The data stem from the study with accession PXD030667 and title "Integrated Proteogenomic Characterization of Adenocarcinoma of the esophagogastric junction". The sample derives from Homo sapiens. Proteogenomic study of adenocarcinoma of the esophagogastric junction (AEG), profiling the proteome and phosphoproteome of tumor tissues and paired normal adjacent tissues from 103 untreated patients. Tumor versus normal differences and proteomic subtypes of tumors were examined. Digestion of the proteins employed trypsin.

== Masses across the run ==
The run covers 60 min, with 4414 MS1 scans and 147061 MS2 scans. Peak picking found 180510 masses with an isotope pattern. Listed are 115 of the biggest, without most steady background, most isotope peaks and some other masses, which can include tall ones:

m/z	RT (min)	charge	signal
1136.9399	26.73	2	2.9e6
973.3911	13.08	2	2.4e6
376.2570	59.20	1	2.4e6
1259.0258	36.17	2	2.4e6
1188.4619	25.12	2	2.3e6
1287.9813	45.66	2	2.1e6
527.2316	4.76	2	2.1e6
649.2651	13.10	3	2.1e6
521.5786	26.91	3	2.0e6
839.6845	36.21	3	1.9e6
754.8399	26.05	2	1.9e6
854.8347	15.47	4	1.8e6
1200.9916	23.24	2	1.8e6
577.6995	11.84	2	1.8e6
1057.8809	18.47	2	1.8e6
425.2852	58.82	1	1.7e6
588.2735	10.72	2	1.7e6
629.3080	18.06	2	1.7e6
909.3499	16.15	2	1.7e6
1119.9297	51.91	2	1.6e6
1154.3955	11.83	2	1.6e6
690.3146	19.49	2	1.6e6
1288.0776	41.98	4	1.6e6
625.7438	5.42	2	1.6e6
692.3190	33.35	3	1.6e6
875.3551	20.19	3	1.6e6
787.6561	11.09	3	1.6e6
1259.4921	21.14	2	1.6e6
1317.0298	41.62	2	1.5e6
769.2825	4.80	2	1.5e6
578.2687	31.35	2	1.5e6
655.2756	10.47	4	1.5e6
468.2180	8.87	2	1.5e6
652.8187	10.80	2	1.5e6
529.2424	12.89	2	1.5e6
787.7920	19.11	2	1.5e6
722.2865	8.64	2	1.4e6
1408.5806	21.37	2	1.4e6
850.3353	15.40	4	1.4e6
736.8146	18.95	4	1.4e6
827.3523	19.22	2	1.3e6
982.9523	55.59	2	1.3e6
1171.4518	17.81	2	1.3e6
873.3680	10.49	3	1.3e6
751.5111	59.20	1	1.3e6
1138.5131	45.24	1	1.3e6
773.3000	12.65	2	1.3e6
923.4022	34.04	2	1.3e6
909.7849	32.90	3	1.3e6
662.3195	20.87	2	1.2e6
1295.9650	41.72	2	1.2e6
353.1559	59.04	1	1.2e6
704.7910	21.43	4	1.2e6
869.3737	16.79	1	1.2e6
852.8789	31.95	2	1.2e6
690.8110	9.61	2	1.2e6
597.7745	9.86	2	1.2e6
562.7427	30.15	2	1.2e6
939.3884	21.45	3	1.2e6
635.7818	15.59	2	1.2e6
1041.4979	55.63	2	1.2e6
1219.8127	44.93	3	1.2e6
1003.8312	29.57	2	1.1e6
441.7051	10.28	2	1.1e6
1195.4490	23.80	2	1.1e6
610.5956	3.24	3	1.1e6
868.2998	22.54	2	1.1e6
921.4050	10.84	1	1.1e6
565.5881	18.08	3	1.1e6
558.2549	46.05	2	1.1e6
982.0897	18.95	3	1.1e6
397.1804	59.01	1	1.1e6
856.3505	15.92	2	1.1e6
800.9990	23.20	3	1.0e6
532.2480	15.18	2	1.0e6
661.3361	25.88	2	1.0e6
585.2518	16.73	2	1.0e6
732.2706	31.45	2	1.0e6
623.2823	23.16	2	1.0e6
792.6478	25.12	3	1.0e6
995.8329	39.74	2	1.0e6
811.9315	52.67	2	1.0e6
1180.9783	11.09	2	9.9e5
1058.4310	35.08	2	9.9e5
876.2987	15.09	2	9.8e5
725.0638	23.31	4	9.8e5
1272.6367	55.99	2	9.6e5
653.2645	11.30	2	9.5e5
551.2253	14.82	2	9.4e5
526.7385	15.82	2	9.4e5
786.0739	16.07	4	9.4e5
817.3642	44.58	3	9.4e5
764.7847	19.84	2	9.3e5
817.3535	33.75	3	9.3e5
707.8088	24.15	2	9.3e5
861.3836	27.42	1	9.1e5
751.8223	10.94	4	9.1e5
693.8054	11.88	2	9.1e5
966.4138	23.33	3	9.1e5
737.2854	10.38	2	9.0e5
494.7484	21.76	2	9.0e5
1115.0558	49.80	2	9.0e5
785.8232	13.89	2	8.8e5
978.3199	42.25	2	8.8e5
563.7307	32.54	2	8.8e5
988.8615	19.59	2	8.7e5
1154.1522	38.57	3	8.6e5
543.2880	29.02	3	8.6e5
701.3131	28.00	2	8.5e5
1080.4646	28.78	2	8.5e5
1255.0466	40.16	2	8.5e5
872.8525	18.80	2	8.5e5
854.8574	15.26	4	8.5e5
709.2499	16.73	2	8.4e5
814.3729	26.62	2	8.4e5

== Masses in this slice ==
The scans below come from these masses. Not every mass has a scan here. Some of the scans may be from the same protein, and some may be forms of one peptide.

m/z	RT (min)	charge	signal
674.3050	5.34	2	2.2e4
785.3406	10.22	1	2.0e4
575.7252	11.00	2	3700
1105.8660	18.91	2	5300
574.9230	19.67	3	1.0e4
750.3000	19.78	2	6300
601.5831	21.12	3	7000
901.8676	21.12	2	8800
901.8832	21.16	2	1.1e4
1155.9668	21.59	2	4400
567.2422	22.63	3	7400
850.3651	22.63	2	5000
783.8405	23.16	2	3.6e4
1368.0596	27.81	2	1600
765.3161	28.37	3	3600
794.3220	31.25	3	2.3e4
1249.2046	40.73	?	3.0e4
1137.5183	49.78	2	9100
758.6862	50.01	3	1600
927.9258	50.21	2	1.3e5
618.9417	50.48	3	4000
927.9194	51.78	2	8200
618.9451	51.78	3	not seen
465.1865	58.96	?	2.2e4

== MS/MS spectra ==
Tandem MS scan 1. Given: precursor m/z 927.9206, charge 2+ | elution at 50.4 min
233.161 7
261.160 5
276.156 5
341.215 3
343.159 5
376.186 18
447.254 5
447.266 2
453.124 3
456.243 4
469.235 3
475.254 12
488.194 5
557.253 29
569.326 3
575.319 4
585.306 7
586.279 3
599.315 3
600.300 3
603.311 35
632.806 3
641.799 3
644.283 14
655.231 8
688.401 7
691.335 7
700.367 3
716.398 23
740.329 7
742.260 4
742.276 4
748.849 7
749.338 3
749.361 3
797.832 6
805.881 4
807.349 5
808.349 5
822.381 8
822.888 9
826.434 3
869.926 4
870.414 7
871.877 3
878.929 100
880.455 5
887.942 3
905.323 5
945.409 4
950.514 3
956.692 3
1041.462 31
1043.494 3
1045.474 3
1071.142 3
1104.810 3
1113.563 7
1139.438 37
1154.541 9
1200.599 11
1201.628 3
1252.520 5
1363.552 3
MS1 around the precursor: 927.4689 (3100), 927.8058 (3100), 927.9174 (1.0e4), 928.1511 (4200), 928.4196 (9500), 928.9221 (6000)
Fragment ions: 276.156: y2+, 655.231: y5+, 742.260: y6+, 905.323: y7+, 1139.438: y9+, 1252.520: y10+, 740.329: y12++, 797.832: y13++, 261.160: b2+, 376.186: b3+, 475.254: b4+, 603.311: b5+, 716.398: b6+, 950.514: b8+, 1113.563: b9+, 1200.599: b10+, 557.253: y5-H3PO4+, 644.283: y6-H3PO4+, 807.349: y7-H3PO4+, 1041.462: y9-H3PO4+, 1154.541: y10-H3PO4+, 1363.552: y11-NH3+, 641.799: y11-H3PO4++, 691.335: y12-H3PO4++, 748.849: y13-H3PO4++, 822.381: y14-H3PO4++, 585.306: b5-H2O+, 586.279: b5-NH3+, 805.881: b14-H3PO4++, 233.161: a2+, 575.319: a5+, 688.401: a6+, 878.929: precursor-H3PO4++, 341.215: int(VQL), 343.159: int(DVQ), 456.243: int(DVQL), 808.349: y7-H3PO4+ 13C, 822.888: y14-H3PO4++ 13C
Best match: IFDVQLPHYSPS[+79.9663]DEK [0.99]
Protein: Prostacyclin synthase (PTGIS, Q16647)

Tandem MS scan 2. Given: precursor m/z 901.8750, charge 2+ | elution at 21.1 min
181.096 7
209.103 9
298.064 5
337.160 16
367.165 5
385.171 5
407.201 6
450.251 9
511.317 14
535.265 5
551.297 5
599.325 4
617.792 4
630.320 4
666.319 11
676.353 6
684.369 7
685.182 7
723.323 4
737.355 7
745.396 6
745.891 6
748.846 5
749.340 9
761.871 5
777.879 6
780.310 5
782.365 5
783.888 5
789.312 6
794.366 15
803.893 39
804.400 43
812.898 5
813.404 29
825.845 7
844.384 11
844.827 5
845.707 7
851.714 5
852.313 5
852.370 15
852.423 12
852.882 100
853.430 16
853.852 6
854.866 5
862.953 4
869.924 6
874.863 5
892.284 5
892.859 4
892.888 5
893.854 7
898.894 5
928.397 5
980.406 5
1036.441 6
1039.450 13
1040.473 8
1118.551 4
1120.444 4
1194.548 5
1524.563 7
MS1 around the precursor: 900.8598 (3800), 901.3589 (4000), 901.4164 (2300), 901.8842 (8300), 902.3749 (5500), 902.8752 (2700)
Fragment ions: 209.103: b2+, 337.160: b3+, 450.251: b4+, 551.297: b5+, 666.319: b6+, 630.320: y5-H3PO4+, 1039.450: y8-H3PO4+, 748.846: y12-H3PO4++, 789.312: y12-NH3++, 852.882: precursor-H3PO4++, 892.859: precursor-H2O++
Best match: AHQITDES[+79.9663]LES[+79.9663]TRR [0.40]; alternatively AHQITDES[+79.9663]LEST[+79.9663]RR [0.30]; alternatively AHQITDESLES[+79.9663]T[+79.9663]RR [0.20]
Protein: Synaptosomal-associated protein 23 (SNAP23, O00161)

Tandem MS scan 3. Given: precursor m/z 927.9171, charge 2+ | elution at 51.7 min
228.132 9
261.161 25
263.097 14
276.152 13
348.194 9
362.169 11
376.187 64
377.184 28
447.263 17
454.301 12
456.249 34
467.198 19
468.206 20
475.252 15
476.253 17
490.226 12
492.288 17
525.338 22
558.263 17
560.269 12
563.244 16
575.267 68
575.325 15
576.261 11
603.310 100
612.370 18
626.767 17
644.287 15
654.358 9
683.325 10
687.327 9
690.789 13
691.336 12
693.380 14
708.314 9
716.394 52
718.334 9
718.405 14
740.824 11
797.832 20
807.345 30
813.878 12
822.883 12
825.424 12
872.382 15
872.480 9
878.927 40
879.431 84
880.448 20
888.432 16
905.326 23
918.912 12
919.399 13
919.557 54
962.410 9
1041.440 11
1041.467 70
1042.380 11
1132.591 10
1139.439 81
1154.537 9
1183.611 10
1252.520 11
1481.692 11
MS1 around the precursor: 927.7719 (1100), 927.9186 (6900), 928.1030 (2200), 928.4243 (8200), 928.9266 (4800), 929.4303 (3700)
Same precursor as scan 1. A modification may sit on another residue here, which would move the fragments between the two sites. Shared peaks include that scan's b4+, b5+, b6+, y2+, y7+, y9+, y10+ and y13++.
Fragment ions: 276.152: y2+, 575.267: y5+, 905.326: y7+, 1042.380: y8+, 1139.439: y9+, 1252.520: y10+, 626.767: y10++, 690.789: y11++, 797.832: y13++, 261.161: b2+, 376.187: b3+, 475.252: b4+, 603.310: b5+, 716.394: b6+, 644.287: y6-H3PO4+, 807.345: y7-H3PO4+, 1041.467: y9-H3PO4+, 1154.537: y10-H3PO4+, 691.336: y12-H3PO4++, 1481.692: b13-H3PO4+, 348.194: a3+, 878.927: precursor-H3PO4++, 918.912: precursor-H2O++, 919.399: precursor-NH3++, 228.132: int(VQ), 362.169: int(FDV), 490.226: int(FDVQ)
Best match: IFDVQLPHYS[+79.9663]PSDEK [0.99]
Protein: Prostacyclin synthase (PTGIS, Q16647)

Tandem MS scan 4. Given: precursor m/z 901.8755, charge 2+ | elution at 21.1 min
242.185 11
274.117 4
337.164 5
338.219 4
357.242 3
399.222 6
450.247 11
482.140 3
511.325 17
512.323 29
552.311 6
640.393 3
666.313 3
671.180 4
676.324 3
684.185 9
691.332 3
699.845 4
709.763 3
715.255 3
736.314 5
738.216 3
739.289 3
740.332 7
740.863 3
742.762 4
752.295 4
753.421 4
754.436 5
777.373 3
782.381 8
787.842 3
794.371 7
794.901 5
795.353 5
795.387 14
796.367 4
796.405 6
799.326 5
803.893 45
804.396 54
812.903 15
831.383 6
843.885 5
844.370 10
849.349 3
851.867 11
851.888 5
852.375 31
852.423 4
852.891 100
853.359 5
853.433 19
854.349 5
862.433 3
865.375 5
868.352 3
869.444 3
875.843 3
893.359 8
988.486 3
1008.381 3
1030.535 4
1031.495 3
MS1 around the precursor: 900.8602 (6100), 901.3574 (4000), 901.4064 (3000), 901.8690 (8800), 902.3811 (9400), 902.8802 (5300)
Fragment ions: 1008.381: y7+, 450.247: b4+, 666.313: b6+, 795.353: b7+, 852.891: precursor-H3PO4++, 893.359: precursor-NH3++
Best match: AHQITDES[+79.9663]LES[+79.9663]TRR [0.45]; alternatively AHQITDESLES[+79.9663]T[+79.9663]RR [0.25]; alternatively AHQITDES[+79.9663]LEST[+79.9663]RR [0.20]
Protein: Synaptosomal-associated protein 23 (SNAP23, O00161)

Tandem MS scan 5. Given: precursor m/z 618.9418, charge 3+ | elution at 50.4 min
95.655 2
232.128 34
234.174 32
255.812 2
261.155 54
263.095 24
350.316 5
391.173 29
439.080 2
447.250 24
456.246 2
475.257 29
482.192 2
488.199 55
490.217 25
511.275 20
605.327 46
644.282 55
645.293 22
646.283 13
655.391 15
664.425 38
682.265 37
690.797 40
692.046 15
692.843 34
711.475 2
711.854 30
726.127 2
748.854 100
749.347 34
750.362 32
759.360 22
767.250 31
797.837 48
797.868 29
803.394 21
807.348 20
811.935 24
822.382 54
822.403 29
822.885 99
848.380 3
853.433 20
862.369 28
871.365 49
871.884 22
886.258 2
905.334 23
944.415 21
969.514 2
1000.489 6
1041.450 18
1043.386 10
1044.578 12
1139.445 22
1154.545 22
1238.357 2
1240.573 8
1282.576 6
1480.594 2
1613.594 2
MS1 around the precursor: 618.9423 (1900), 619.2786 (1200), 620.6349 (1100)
Same neutral mass as scan 3, at another charge. Recurring here: that scan's b4+, y7+, y9+, y11++ and y13++.
Fragment ions: 905.334: y7+, 1139.445: y9+, 690.797: y11++, 797.837: y13++, 475.257: b4+, 644.282: y6-H3PO4+, 807.348: y7-H3PO4+, 944.415: y8-H3PO4+, 1154.545: y10-H3PO4+, 748.854: y13-H3PO4++, 822.382: y14-H3PO4++, 862.369: y14-H2O++, 456.246: int(DVQL), 822.885: y14-H3PO4++ 13C
Best match: IFDVQLPHYS[+79.9663]PSDEK [0.55]; alternatively IFDVQLPHYSPS[+79.9663]DEK [0.40]
Protein: Prostacyclin synthase (PTGIS, Q16647)

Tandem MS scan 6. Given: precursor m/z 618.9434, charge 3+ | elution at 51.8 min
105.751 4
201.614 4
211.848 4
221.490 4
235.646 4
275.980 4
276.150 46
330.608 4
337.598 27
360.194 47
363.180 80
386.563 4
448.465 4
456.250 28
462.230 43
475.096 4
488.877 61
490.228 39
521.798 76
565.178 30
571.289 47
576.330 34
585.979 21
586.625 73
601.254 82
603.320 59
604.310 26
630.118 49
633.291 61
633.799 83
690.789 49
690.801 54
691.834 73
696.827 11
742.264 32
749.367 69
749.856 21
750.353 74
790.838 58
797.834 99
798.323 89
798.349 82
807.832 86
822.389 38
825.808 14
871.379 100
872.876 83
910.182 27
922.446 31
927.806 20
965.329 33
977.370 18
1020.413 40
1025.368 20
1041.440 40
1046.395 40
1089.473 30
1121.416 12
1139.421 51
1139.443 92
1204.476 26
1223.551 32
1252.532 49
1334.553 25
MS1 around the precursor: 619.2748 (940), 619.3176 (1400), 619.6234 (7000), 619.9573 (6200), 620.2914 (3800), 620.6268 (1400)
Fragment ions: 276.150: y2+, 742.264: y6+, 1139.443: y9+, 1252.532: y10+, 690.789: y11++, 797.834: y13++, 871.379: y14++, 603.320: b5+, 1025.368: y8-NH3+, 1121.416: y9-H2O+, 822.389: y14-H3PO4++, 490.228: int(FDVQ), 565.178: int(PHYS[+79.9663])
Best match: IFDVQLPHYS[+79.9663]PSDEK [0.45]; alternatively IFDVQLPHY[+79.9663]SPSDEK [0.40]; alternatively IFDVQLPHYSPS[+79.9663]DEK [0.15]
Protein: Prostacyclin synthase (PTGIS, Q16647)

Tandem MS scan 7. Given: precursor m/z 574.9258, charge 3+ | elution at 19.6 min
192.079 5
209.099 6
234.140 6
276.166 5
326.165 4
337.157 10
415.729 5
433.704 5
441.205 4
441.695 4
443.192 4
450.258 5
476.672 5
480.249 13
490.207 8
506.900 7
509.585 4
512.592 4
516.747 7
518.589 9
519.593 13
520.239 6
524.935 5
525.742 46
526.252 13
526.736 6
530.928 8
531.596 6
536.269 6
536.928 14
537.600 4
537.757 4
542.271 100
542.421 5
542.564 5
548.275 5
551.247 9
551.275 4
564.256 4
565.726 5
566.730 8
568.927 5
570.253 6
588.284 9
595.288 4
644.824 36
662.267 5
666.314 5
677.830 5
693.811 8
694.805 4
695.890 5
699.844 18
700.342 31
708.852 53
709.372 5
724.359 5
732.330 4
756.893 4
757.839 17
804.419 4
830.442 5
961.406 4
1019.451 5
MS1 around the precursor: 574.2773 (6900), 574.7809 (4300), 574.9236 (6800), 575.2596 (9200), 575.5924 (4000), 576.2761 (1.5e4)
Fragment ions: 693.811: y11++, 757.839: y12++, 551.247: y13+++, 209.099: b2+, 337.157: b3+, 666.314: b6+, 441.695: b8++, 830.442: y7-H3PO4+, 415.729: y7-H3PO4++, 480.249: y8-H3PO4++, 537.757: y9-H3PO4++, 588.284: y10-H3PO4++, 644.824: y11-H3PO4++, 708.852: y12-H3PO4++, 542.271: precursor-H3PO4+++, 568.927: precursor-H2O+++
Best match: AHQITDESLES[+79.9663]TRR [0.55]; alternatively AHQITDESLEST[+79.9663]RR [0.25]; alternatively AHQITDES[+79.9663]LESTRR [0.15]
Protein: Synaptosomal-associated protein 23 (SNAP23, O00161)

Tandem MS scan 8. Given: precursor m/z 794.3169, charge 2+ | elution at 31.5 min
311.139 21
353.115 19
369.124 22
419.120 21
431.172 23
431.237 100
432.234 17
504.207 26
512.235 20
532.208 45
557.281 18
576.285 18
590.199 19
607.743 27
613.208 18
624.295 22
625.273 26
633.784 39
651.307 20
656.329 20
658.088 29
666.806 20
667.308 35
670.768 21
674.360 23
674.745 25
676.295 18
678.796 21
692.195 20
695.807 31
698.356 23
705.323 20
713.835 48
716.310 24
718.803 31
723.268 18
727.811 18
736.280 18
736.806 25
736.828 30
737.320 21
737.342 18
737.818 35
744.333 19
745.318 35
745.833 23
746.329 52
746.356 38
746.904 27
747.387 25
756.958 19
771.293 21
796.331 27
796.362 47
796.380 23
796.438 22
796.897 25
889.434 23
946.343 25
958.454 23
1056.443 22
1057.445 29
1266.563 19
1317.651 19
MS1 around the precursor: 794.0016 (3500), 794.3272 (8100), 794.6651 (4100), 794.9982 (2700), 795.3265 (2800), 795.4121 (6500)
Fragment ions: 431.237: y3+, 889.434: y7+, 1056.443: y8+, 419.120: b3+, 532.208: b4+, 656.329: y5-NH3+, 958.454: y8-H3PO4+, 633.784: y10-NH3++, 946.343: b8-H3PO4+, 745.318: precursor-H3PO4++, 1057.445: y8+ 13C
Best match: [+42.0106]-M[+15.9949]DNLS[+79.9663]SEEIQQR [0.80]; alternatively [+42.0106]-M[+15.9949]DNLSS[+79.9663]EEIQQR [0.10]
Protein: Synaptosomal-associated protein 23 (SNAP23, O00161)

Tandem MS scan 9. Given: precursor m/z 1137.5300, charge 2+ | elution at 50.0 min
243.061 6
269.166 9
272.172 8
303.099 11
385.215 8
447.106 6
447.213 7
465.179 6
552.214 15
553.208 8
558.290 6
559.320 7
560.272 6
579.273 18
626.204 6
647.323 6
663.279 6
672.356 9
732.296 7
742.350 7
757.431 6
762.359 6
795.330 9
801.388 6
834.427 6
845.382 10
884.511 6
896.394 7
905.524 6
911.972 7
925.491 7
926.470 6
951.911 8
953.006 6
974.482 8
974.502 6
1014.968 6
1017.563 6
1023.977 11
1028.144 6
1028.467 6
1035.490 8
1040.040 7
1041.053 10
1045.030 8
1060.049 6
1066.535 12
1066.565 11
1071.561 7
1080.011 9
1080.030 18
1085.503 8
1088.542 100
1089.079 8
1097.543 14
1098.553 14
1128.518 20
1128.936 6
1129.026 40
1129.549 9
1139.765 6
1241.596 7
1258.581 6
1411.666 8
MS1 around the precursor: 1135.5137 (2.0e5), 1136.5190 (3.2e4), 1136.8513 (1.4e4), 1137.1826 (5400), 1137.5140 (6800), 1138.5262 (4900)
Fragment ions: 579.273: y5+, 1411.666: y13+, 1080.030: y19++, 385.215: b3+, 552.214: b4+, 762.359: b6+, 1035.490: b9+, 974.502: y18-H3PO4++, 1014.968: y18-NH3++, 845.382: b7-H2O+, 1088.542: precursor-H3PO4++, 1128.518: precursor-H2O++, 1129.026: precursor-NH3++
Best match: DLRS[+79.9663]PLTATPTFVTDSESTR [0.90]
Protein: Nuclear receptor subfamily 2 group C member 1 (NR2C1, P13056)

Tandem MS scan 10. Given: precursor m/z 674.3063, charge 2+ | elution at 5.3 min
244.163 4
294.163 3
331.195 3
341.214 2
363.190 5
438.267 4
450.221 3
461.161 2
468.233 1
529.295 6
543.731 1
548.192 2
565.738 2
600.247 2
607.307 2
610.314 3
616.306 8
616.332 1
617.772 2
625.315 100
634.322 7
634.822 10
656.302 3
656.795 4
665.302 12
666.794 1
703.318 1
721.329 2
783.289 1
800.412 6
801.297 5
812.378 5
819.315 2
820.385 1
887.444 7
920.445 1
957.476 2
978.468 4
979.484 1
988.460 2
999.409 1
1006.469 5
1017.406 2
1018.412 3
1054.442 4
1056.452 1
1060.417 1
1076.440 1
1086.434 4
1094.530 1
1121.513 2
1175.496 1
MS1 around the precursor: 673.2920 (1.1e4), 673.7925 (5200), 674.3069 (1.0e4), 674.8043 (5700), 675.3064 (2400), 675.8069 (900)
Fragment ions: 244.163: y2+, 331.195: y3+, 529.295: y5+, 616.332: y6+, 800.412: y8+, 887.444: y9+, 1054.442: y10+, 294.163: b2+, 461.161: b3+, 548.192: b4+, 819.315: b7+, 1017.406: b9+, 363.190: b3-H3PO4+, 450.221: b4-H3PO4+, 721.329: b7-H3PO4+, 801.297: b7-H2O+, 999.409: b9-H2O+, 1006.469: b10-H3PO4+, 1086.434: b10-H2O+, 625.315: precursor-H3PO4++, 665.302: precursor-H2O++
Best match: RHS[+79.9663]SPSSPTSPK [0.98]
Protein: Cyclin-dependent kinase 14 (CDK14, O94921)

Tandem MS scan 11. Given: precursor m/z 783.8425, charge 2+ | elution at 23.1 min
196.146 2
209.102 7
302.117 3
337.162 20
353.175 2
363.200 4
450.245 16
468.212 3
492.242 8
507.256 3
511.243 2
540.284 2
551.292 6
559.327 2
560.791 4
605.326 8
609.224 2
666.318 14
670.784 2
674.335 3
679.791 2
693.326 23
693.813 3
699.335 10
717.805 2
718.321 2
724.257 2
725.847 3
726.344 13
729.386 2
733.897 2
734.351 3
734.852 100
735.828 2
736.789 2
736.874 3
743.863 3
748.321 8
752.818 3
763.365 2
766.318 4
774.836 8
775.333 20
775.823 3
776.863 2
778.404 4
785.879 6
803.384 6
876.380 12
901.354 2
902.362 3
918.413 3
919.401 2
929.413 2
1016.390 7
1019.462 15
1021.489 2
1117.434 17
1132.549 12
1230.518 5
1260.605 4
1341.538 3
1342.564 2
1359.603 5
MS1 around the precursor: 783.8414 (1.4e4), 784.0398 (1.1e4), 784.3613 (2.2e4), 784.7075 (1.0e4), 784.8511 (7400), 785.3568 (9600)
Fragment ions: 363.200: y3+, 492.242: y4+, 605.326: y5+, 901.354: y7+, 1016.390: y8+, 1117.434: y9+, 1230.518: y10+, 679.791: y11++, 748.321: y12++, 209.102: b2+, 337.162: b3+, 450.245: b4+, 551.292: b5+, 666.318: b6+, 674.335: y6-H3PO4+, 803.384: y7-H3PO4+, 918.413: y8-H3PO4+, 1019.462: y9-H3PO4+, 1132.549: y10-H3PO4+, 1260.605: y11-H3PO4+, 1341.538: y11-NH3+, 670.784: y11-H2O++, 699.335: y12-H3PO4++, 734.852: precursor-H3PO4++, 774.836: precursor-H2O++, 775.333: precursor-NH3++, 902.362: y7+ 13C
Best match: AHQITDES[+79.9663]LESTR [0.99]
Protein: Synaptosomal-associated protein 23 (SNAP23, O00161)

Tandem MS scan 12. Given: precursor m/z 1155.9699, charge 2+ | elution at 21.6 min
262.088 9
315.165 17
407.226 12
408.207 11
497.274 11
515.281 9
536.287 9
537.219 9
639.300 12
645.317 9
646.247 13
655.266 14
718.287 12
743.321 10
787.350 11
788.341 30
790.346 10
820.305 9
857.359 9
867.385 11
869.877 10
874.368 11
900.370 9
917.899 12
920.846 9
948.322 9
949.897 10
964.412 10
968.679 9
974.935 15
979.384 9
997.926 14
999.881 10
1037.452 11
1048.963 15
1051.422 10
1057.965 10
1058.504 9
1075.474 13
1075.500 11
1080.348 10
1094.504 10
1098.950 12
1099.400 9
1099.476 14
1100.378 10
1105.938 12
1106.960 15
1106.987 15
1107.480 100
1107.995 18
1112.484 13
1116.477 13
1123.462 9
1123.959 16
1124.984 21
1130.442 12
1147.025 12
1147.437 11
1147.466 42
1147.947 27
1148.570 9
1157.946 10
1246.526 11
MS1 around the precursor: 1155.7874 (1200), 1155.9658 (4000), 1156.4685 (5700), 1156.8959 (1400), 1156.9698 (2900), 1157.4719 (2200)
Fragment ions: 408.207: y4+, 639.300: y7+, 1098.950: y21++, 315.165: b3+, 515.281: b5+, 900.370: y18-H3PO4++, 949.897: y19-H3PO4++, 497.274: b5-H2O+, 1106.987: precursor-H3PO4++, 1147.466: precursor-NH3++
Best match: NSLVTGGEDDRM[+15.9949]S[+79.9663]VN[+0.9840]SGSSSSK [0.65]
Protein: Cohesin subunit SA-1 (STAG1, Q8WVM7), if the peptide is right

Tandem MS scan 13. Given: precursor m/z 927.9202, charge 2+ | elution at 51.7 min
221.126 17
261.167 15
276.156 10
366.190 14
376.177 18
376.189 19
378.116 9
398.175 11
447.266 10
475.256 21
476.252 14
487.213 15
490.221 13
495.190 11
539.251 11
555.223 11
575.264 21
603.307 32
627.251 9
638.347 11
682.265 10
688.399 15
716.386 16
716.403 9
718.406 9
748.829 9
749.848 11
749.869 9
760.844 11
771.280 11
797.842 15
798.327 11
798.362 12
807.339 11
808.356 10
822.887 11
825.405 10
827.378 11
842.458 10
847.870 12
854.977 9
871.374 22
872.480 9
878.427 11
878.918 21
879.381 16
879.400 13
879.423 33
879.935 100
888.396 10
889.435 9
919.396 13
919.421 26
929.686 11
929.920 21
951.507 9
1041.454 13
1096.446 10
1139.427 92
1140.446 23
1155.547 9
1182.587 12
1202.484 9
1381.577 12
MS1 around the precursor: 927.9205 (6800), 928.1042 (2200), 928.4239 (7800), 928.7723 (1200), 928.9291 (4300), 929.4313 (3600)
Same precursor as scan 1. A modification may sit on another residue here, which would move the fragments between the two sites. The peaks in common include scan 1's b3+, b4+, b5+, b6+, y2+, y9+ and y13++.
Fragment ions: 276.156: y2+, 575.264: y5+, 1139.427: y9+, 797.842: y13++, 871.374: y14++, 376.189: b3+, 475.256: b4+, 603.307: b5+, 716.403: b6+, 807.339: y7-H3PO4+, 1041.454: y9-H3PO4+, 1182.587: b10-H3PO4+, 688.399: a6+, 878.918: precursor-H3PO4++, 919.396: precursor-NH3++, 879.423: precursor-H3PO4++ 13C
Best match: IFDVQLPHYS[+79.9663]PSDEK [0.98]
Protein: Prostacyclin synthase (PTGIS, Q16647)

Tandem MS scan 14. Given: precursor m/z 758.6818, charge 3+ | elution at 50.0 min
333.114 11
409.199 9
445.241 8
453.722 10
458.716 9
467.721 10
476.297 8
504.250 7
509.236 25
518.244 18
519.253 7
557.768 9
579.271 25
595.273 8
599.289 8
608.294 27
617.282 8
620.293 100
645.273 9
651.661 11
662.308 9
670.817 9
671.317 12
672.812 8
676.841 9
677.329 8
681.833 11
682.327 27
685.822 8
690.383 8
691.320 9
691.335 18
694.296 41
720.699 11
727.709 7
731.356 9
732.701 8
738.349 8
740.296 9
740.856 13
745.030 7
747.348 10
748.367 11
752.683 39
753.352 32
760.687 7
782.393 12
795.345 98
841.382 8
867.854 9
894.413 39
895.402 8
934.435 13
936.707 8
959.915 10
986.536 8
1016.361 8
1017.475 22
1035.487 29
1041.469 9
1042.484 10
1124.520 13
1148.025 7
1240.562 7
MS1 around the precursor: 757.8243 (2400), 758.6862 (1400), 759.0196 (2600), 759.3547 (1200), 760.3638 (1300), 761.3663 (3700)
Fragment ions: 579.271: y5+, 694.296: y6+, 795.345: y7+, 894.413: y8+, 620.293: y11++, 670.817: y12++, 934.435: b8+, 467.721: b8++, 1035.487: b9+, 518.244: b9++, 1124.520: y10-H2O+, 662.308: y12-NH3++, 458.716: b8-H2O++, 1017.475: b9-H2O+, 509.236: b9-H2O++, 557.768: b10-H2O++, 608.294: b11-H2O++, 731.356: b13-H2O++, 752.683: precursor-H2O+++, 445.241: int(PTFV), 671.317: y12++ 13C
Best match: DLRS[+79.9663]PLTATPTFVTDSESTR [0.80]; alternatively DLRSPLT[+79.9663]ATPTFVTDSESTR [0.05]
Protein: Nuclear receptor subfamily 2 group C member 1 (NR2C1, P13056)

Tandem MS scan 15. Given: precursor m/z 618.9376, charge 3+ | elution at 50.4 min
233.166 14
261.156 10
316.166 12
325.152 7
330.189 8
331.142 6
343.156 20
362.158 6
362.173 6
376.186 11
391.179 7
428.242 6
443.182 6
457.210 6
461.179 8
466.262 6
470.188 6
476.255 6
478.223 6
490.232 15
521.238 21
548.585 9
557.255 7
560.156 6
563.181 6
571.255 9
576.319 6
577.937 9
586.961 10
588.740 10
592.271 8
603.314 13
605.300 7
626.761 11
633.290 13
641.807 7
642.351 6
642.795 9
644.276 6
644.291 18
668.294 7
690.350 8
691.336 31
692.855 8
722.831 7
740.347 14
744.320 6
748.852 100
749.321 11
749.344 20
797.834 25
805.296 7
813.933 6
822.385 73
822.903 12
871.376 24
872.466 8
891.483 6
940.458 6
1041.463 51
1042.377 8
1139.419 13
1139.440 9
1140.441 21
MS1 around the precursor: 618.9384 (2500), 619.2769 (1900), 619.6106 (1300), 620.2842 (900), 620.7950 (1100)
The same neutral mass as scan 3, at another charge. The peaks in common include that scan's b2+, b3+, b5+, y8+, y9+, y10++ and y13++.
Fragment ions: 391.179: y3+, 478.223: y4+, 1042.377: y8+, 1139.440: y9+, 626.761: y10++, 797.834: y13++, 871.376: y14++, 261.156: b2+, 376.186: b3+, 603.314: b5+, 461.179: y4-NH3+, 557.255: y5-H2O+, 644.291: y6-H3PO4+, 1041.463: y9-H3PO4+, 521.238: y9-H3PO4++, 641.807: y11-H3PO4++, 691.336: y12-H3PO4++, 748.852: y13-H3PO4++, 822.385: y14-H3PO4++, 233.166: a2+
Best match: IFDVQLPHYS[+79.9663]PSDEK [0.75]; alternatively IFDVQLPHYSPS[+79.9663]DEK [0.15]
Protein: Prostacyclin synthase (PTGIS, Q16647)

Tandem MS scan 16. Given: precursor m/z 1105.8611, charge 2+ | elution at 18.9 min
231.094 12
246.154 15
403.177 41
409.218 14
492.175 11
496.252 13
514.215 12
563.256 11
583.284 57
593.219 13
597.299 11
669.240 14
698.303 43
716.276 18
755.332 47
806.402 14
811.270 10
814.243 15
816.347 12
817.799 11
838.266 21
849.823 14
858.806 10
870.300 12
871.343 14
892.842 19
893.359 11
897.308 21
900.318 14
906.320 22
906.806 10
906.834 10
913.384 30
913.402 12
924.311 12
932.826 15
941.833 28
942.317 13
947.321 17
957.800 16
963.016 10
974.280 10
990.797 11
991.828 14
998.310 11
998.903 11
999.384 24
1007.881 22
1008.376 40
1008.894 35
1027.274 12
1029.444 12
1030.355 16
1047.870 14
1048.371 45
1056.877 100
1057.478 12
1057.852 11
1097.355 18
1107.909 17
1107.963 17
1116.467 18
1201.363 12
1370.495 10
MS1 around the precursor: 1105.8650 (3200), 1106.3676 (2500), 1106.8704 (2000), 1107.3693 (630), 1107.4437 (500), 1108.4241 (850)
Fragment ions: 246.154: y2+, 409.218: y3+, 496.252: y4+, 583.284: y5+, 698.303: y6+, 755.332: y7+, 913.402: y9+, 231.094: b2+, 403.177: b4+, 814.243: b7+, 906.320: y17-H3PO4++, 941.833: y18-H3PO4++, 514.215: b5-H2O+, 716.276: b7-H3PO4+, 998.310: b9-H2O+, 1056.877: precursor-H3PO4++, 1097.355: precursor-NH3++
Best match: TEATES[+79.9663]DSDS[+79.9663]DGTGDSSYAR [0.45]; alternatively TEATES[+79.9663]DS[+79.9663]DSDGTGDSSYAR [0.35]; alternatively TEATESDS[+79.9663]DS[+79.9663]DGTGDSSYAR [0.10]
Protein: Zinc finger CCCH-type with G patch domain-containing protein (ZGPAT, Q8N5A5)

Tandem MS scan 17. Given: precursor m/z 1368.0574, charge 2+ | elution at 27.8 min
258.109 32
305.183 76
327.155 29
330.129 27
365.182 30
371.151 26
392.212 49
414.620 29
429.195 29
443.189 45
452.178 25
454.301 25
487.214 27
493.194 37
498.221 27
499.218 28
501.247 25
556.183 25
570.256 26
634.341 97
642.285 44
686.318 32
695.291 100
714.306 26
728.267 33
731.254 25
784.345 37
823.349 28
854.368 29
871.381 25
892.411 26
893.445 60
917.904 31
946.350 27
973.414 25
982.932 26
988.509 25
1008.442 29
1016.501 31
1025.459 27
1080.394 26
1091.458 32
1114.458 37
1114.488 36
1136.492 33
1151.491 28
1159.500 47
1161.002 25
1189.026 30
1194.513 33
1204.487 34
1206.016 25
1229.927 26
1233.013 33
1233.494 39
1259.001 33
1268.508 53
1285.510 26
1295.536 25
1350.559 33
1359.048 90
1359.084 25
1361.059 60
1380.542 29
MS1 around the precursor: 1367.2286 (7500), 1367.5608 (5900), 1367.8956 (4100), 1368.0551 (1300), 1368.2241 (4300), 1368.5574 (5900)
Fragment ions: 305.183: y3+, 392.212: y4+, 634.341: y6+, 892.411: y8+, 1136.492: y10+, 642.285: b7+, 784.345: b9+, 1259.001: y25-H2O++, 695.291: b8-H2O+, 823.349: b10-H2O+, 1008.442: b12-H2O+, 1359.048: precursor-H2O++, 258.109: int(EAG)
Best match: AEAGPESAAGGQEEEEGEDEEELSGTK [0.90]
Protein: Zinc finger CCCH-type with G patch domain-containing protein (ZGPAT, Q8N5A5)

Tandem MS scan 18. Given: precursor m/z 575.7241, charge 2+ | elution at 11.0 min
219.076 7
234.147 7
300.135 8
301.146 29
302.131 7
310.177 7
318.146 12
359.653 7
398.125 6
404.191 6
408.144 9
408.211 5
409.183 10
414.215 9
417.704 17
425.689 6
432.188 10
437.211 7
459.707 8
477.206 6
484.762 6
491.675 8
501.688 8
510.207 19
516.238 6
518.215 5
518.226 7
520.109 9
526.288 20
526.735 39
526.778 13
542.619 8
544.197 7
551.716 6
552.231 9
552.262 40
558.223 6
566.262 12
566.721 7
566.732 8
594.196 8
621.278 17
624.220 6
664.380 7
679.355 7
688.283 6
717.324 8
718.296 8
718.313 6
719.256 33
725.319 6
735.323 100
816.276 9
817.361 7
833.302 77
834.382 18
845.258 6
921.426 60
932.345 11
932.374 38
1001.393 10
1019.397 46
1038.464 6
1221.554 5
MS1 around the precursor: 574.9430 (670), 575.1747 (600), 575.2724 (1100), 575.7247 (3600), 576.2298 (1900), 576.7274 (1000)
Fragment ions: 234.147: y2+, 408.211: y4+, 552.262: y6+, 719.256: y7+, 833.302: y8+, 932.374: y9+, 1019.397: y10+, 510.207: y10++, 219.076: b2+, 318.146: b3+, 432.188: b4+, 621.278: y7-H3PO4+, 735.323: y8-H3PO4+, 816.276: y8-NH3+, 408.144: y8-H2O++, 834.382: y9-H3PO4+, 417.704: y9-H3PO4++, 921.426: y10-H3PO4+, 1001.393: y10-H2O+, 501.688: y10-NH3++, 300.135: b3-H2O+, 558.223: b6-H3PO4+, 526.735: precursor-H3PO4++, 566.721: precursor-H2O++
Best match: MSVNS[+79.9663]GSSSSK [0.90]; alternatively MSVNSGS[+79.9663]SSSK [0.05]
Protein: Cohesin subunit SA-1 (STAG1, Q8WVM7)

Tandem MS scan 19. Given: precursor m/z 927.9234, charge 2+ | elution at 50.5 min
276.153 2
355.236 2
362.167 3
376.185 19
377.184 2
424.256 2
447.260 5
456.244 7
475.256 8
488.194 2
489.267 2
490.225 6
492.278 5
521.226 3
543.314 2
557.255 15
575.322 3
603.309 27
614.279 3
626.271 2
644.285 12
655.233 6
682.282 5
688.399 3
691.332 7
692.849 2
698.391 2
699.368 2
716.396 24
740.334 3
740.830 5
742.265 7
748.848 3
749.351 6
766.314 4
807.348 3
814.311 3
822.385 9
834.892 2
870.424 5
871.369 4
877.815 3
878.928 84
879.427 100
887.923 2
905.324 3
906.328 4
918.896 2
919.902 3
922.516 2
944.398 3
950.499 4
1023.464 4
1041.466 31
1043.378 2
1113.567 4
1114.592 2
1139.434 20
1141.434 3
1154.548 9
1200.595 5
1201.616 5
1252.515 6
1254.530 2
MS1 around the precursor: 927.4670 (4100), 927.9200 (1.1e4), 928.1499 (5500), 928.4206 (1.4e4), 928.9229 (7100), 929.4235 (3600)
The same precursor as scan 1 and at about the same time. The peaks in common include scan 1's b10+, y2+, y5+, y6+, y7+, y9+, y10+ and y12++.
Fragment ions: 276.153: y2+, 655.233: y5+, 742.265: y6+, 905.324: y7+, 1139.434: y9+, 1252.515: y10+, 740.334: y12++, 871.369: y14++, 376.185: b3+, 475.256: b4+, 603.309: b5+, 716.396: b6+, 950.499: b8+, 1113.567: b9+, 1200.595: b10+, 557.255: y5-H3PO4+, 644.285: y6-H3PO4+, 807.348: y7-H3PO4+, 944.398: y8-H3PO4+, 1041.466: y9-H3PO4+, 521.226: y9-H3PO4++, 1154.548: y10-H3PO4+, 682.282: y11-NH3++, 691.332: y12-H3PO4++, 748.848: y13-H3PO4++, 822.385: y14-H3PO4++, 698.391: b6-H2O+, 699.368: b6-NH3+, 447.260: a4+, 688.399: a6+, 922.516: a8+, 878.928: precursor-H3PO4++, 918.896: precursor-H2O++, 362.167: int(FDV), 456.244: int(DVQL), 490.225: int(FDVQ), 740.830: y12++ 13C, 879.427: precursor-H3PO4++ 13C
Best match: IFDVQLPHYSPS[+79.9663]DEK [0.99]
Protein: Prostacyclin synthase (PTGIS, Q16647)

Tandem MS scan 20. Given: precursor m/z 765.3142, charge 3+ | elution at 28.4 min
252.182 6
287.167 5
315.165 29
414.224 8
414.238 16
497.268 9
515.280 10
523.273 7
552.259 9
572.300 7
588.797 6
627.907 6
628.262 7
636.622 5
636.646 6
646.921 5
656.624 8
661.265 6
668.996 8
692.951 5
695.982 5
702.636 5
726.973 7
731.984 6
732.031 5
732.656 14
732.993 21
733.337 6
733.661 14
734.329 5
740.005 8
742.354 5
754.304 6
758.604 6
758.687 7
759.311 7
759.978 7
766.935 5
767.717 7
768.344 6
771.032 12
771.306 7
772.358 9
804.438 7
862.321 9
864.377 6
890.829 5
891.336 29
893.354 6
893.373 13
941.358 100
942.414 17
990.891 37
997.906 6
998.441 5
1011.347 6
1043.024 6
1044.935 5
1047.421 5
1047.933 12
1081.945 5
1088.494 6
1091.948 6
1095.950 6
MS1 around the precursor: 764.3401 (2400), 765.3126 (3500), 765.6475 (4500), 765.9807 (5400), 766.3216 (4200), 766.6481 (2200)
Fragment ions: 552.259: y6+, 315.165: b3+, 515.280: b5+, 572.300: b6+, 1081.945: y21-NH3++, 497.268: b5-H2O+, 287.167: a3+, 732.656: precursor-H3PO4+++, 759.311: precursor-H2O+++, 732.993: precursor-H3PO4+++ 13C
Best match: NSLVTGGEDDRMSVNS[+79.9663]GSSSSK [0.35]; alternatively NSLVTGGEDDRMS[+79.9663]VNSGSSSSK [0.20]
Protein: Cohesin subunit SA-1 (STAG1, Q8WVM7), if the peptide is right

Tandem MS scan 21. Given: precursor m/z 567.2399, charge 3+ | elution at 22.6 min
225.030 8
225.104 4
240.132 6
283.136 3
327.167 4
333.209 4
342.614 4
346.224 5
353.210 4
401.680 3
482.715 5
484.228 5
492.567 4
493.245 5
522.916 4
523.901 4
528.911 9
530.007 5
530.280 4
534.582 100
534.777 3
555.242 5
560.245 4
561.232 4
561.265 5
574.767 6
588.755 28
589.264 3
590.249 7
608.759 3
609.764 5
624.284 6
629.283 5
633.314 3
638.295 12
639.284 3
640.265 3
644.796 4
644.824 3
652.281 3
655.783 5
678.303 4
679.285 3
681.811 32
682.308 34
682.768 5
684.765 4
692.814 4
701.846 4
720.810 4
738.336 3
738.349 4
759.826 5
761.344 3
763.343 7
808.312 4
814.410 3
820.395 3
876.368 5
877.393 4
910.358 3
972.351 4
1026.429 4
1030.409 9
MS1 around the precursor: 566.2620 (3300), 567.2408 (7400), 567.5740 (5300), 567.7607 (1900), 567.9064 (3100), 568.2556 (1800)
Fragment ions: 333.209: y3+, 493.245: y4+, 624.284: y5+, 761.344: y6+, 876.368: y7+, 560.245: y9++, 588.755: y10++, 638.295: y11++, 681.811: y12++, 738.349: y13++, 492.567: y13+++, 225.030: b2+, 629.283: y11-H2O++, 240.132: b3-H3PO4+, 327.167: b4-H3PO4+, 534.582: precursor-H3PO4+++, 561.232: precursor-H2O+++, 682.308: y12++ 13C
Best match: GS[+79.9663]LSVGDKDHMC[+57.0215]SVK [0.98]
Protein: Prostacyclin synthase (PTGIS, Q16647)

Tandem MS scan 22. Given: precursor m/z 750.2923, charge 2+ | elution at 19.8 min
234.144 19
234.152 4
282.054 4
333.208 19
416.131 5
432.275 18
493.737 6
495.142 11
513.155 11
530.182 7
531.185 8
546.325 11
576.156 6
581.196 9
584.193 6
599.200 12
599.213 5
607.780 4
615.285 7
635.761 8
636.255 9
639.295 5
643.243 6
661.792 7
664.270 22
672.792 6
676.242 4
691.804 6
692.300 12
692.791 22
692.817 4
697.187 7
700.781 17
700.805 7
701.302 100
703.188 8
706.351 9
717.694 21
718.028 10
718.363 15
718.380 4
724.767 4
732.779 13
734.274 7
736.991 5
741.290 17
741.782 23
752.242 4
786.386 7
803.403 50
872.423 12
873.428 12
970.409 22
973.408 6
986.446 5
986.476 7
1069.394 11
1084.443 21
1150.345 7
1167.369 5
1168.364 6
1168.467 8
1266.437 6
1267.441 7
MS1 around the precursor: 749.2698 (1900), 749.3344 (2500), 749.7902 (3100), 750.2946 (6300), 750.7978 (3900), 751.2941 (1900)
Fragment ions: 234.144: y2+, 333.208: y3+, 432.275: y4+, 546.325: y5+, 706.351: y6+, 803.403: y7+, 970.409: y8+, 1084.443: y9+, 635.761: y11++, 664.270: y12++, 530.182: b6+, 697.187: b7+, 1167.369: b11+, 1266.437: b12+, 786.386: y7-NH3+, 872.423: y8-H3PO4+, 986.476: y9-H3PO4+, 493.737: y9-H3PO4++, 615.285: y12-H3PO4++, 672.792: y13-H3PO4++, 513.155: b6-NH3+, 599.200: b7-H3PO4+, 1069.394: b11-H3PO4+, 1150.345: b11-NH3+, 1168.467: b12-H3PO4+, 701.302: precursor-H3PO4++, 741.290: precursor-H2O++, 741.782: precursor-NH3++, 873.428: y8-H3PO4+ 13C, 1168.364: b11+ 13C, 1267.441: b12+ 13C
Best match: GDGGENS[+79.9663]PC[+57.0215]NVVSK [0.99]
Protein: Synaptosomal-associated protein 23 (SNAP23, O00161)

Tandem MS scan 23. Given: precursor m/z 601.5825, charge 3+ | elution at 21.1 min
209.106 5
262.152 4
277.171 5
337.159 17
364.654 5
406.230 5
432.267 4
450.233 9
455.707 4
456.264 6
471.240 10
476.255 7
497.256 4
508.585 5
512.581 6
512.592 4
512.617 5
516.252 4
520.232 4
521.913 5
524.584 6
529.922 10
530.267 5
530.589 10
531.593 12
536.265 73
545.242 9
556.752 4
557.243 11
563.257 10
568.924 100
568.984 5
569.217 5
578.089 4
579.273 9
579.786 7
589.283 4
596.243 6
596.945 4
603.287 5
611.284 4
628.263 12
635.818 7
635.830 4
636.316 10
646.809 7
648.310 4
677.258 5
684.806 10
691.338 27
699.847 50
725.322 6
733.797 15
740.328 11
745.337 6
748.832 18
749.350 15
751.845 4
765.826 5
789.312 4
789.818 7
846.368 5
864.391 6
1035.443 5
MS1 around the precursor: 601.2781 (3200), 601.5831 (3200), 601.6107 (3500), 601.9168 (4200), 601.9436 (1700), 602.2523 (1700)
Fragment ions: 432.267: y3+, 364.654: y5++, 569.217: y8++, 677.258: y10++, 733.797: y11++, 209.106: b2+, 337.159: b3+, 455.707: y7-H3PO4++, 520.232: y8-H3PO4++, 628.263: y10-H3PO4++, 684.806: y11-H3PO4++, 748.832: y12-H3PO4++, 789.312: y12-NH3++, 648.310: b6-H2O+, 864.391: b8-H3PO4+, 765.826: b13-H3PO4++, 568.924: precursor-H3PO4+++, 789.818: y12-NH3++ 13C
Best match: AHQITDES[+79.9663]LES[+79.9663]TRR [0.75]; alternatively AHQITDES[+79.9663]LEST[+79.9663]RR [0.10]; alternatively AHQITDESLES[+79.9663]T[+79.9663]RR [0.10]
Protein: Synaptosomal-associated protein 23 (SNAP23, O00161)

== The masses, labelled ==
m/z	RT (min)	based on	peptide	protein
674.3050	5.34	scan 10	RHS[+79.9663]SPSSPTSPK	CDK14
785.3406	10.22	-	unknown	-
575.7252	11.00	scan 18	MSVNS[+79.9663]GSSSSK (site uncertain)	STAG1
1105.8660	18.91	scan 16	TEATES[+79.9663]DSDS[+79.9663]DGTGDSSYAR (site uncertain)	ZGPAT
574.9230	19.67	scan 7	AHQITDESLES[+79.9663]TRR (site uncertain)	SNAP23
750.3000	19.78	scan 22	GDGGENS[+79.9663]PC[+57.0215]NVVSK	SNAP23
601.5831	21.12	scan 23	AHQITDES[+79.9663]LES[+79.9663]TRR (site uncertain)	SNAP23
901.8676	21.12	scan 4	AHQITDES[+79.9663]LES[+79.9663]TRR (site uncertain)	SNAP23
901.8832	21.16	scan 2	AHQITDES[+79.9663]LES[+79.9663]TRR (site uncertain)	SNAP23
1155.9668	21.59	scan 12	NSLVTGGEDDRM[+15.9949]S[+79.9663]VN[+0.9840]SGSSSSK (uncertain)	STAG1, if the peptide is right
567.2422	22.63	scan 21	GS[+79.9663]LSVGDKDHMC[+57.0215]SVK	PTGIS
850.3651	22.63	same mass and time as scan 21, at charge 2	GS[+79.9663]LSVGDKDHMC[+57.0215]SVK	PTGIS
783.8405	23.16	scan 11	AHQITDES[+79.9663]LESTR	SNAP23
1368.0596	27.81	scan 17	AEAGPESAAGGQEEEEGEDEEELSGTK	ZGPAT
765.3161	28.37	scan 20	NSLVTGGEDDRMSVNS[+79.9663]GSSSSK (only a guess)	STAG1, if the peptide is right
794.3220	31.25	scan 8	[+42.0106]-M[+15.9949]DNLS[+79.9663]SEEIQQR (site uncertain)	SNAP23
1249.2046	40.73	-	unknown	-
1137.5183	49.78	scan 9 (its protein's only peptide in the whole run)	DLRS[+79.9663]PLTATPTFVTDSESTR	NR2C1 (rests on one peptide)
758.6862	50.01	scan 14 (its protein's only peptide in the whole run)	DLRS[+79.9663]PLTATPTFVTDSESTR (site uncertain)	NR2C1 (rests on one peptide)
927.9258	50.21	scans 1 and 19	IFDVQLPHYSPS[+79.9663]DEK	PTGIS
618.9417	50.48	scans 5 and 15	IFDVQLPHYS[+79.9663]PSDEK (site uncertain)	PTGIS
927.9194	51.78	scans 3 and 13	IFDVQLPHYS[+79.9663]PSDEK	PTGIS
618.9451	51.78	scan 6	IFDVQLPHYS[+79.9663]PSDEK (site uncertain)	PTGIS
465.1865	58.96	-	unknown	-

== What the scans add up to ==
- Scans 1, 3, 5, 6, 13, 15, 19 and 21: 2 peptides of Prostacyclin synthase (PTGIS, Q16647). These scans cover residues 107-121 and 220-234 of its 500 residues.
- Scans 2, 4, 7, 8, 11, 22 and 23: 4 peptides of Synaptosomal-associated protein 23 (SNAP23, O00161). These scans cover residues 1-26 and 104-117 of its 211 residues.
- Scans 16 and 17: 2 peptides of Zinc finger CCCH-type with G patch domain-containing protein (ZGPAT, Q8N5A5). These scans cover residues 107-133 and 271-290 of its 531 residues.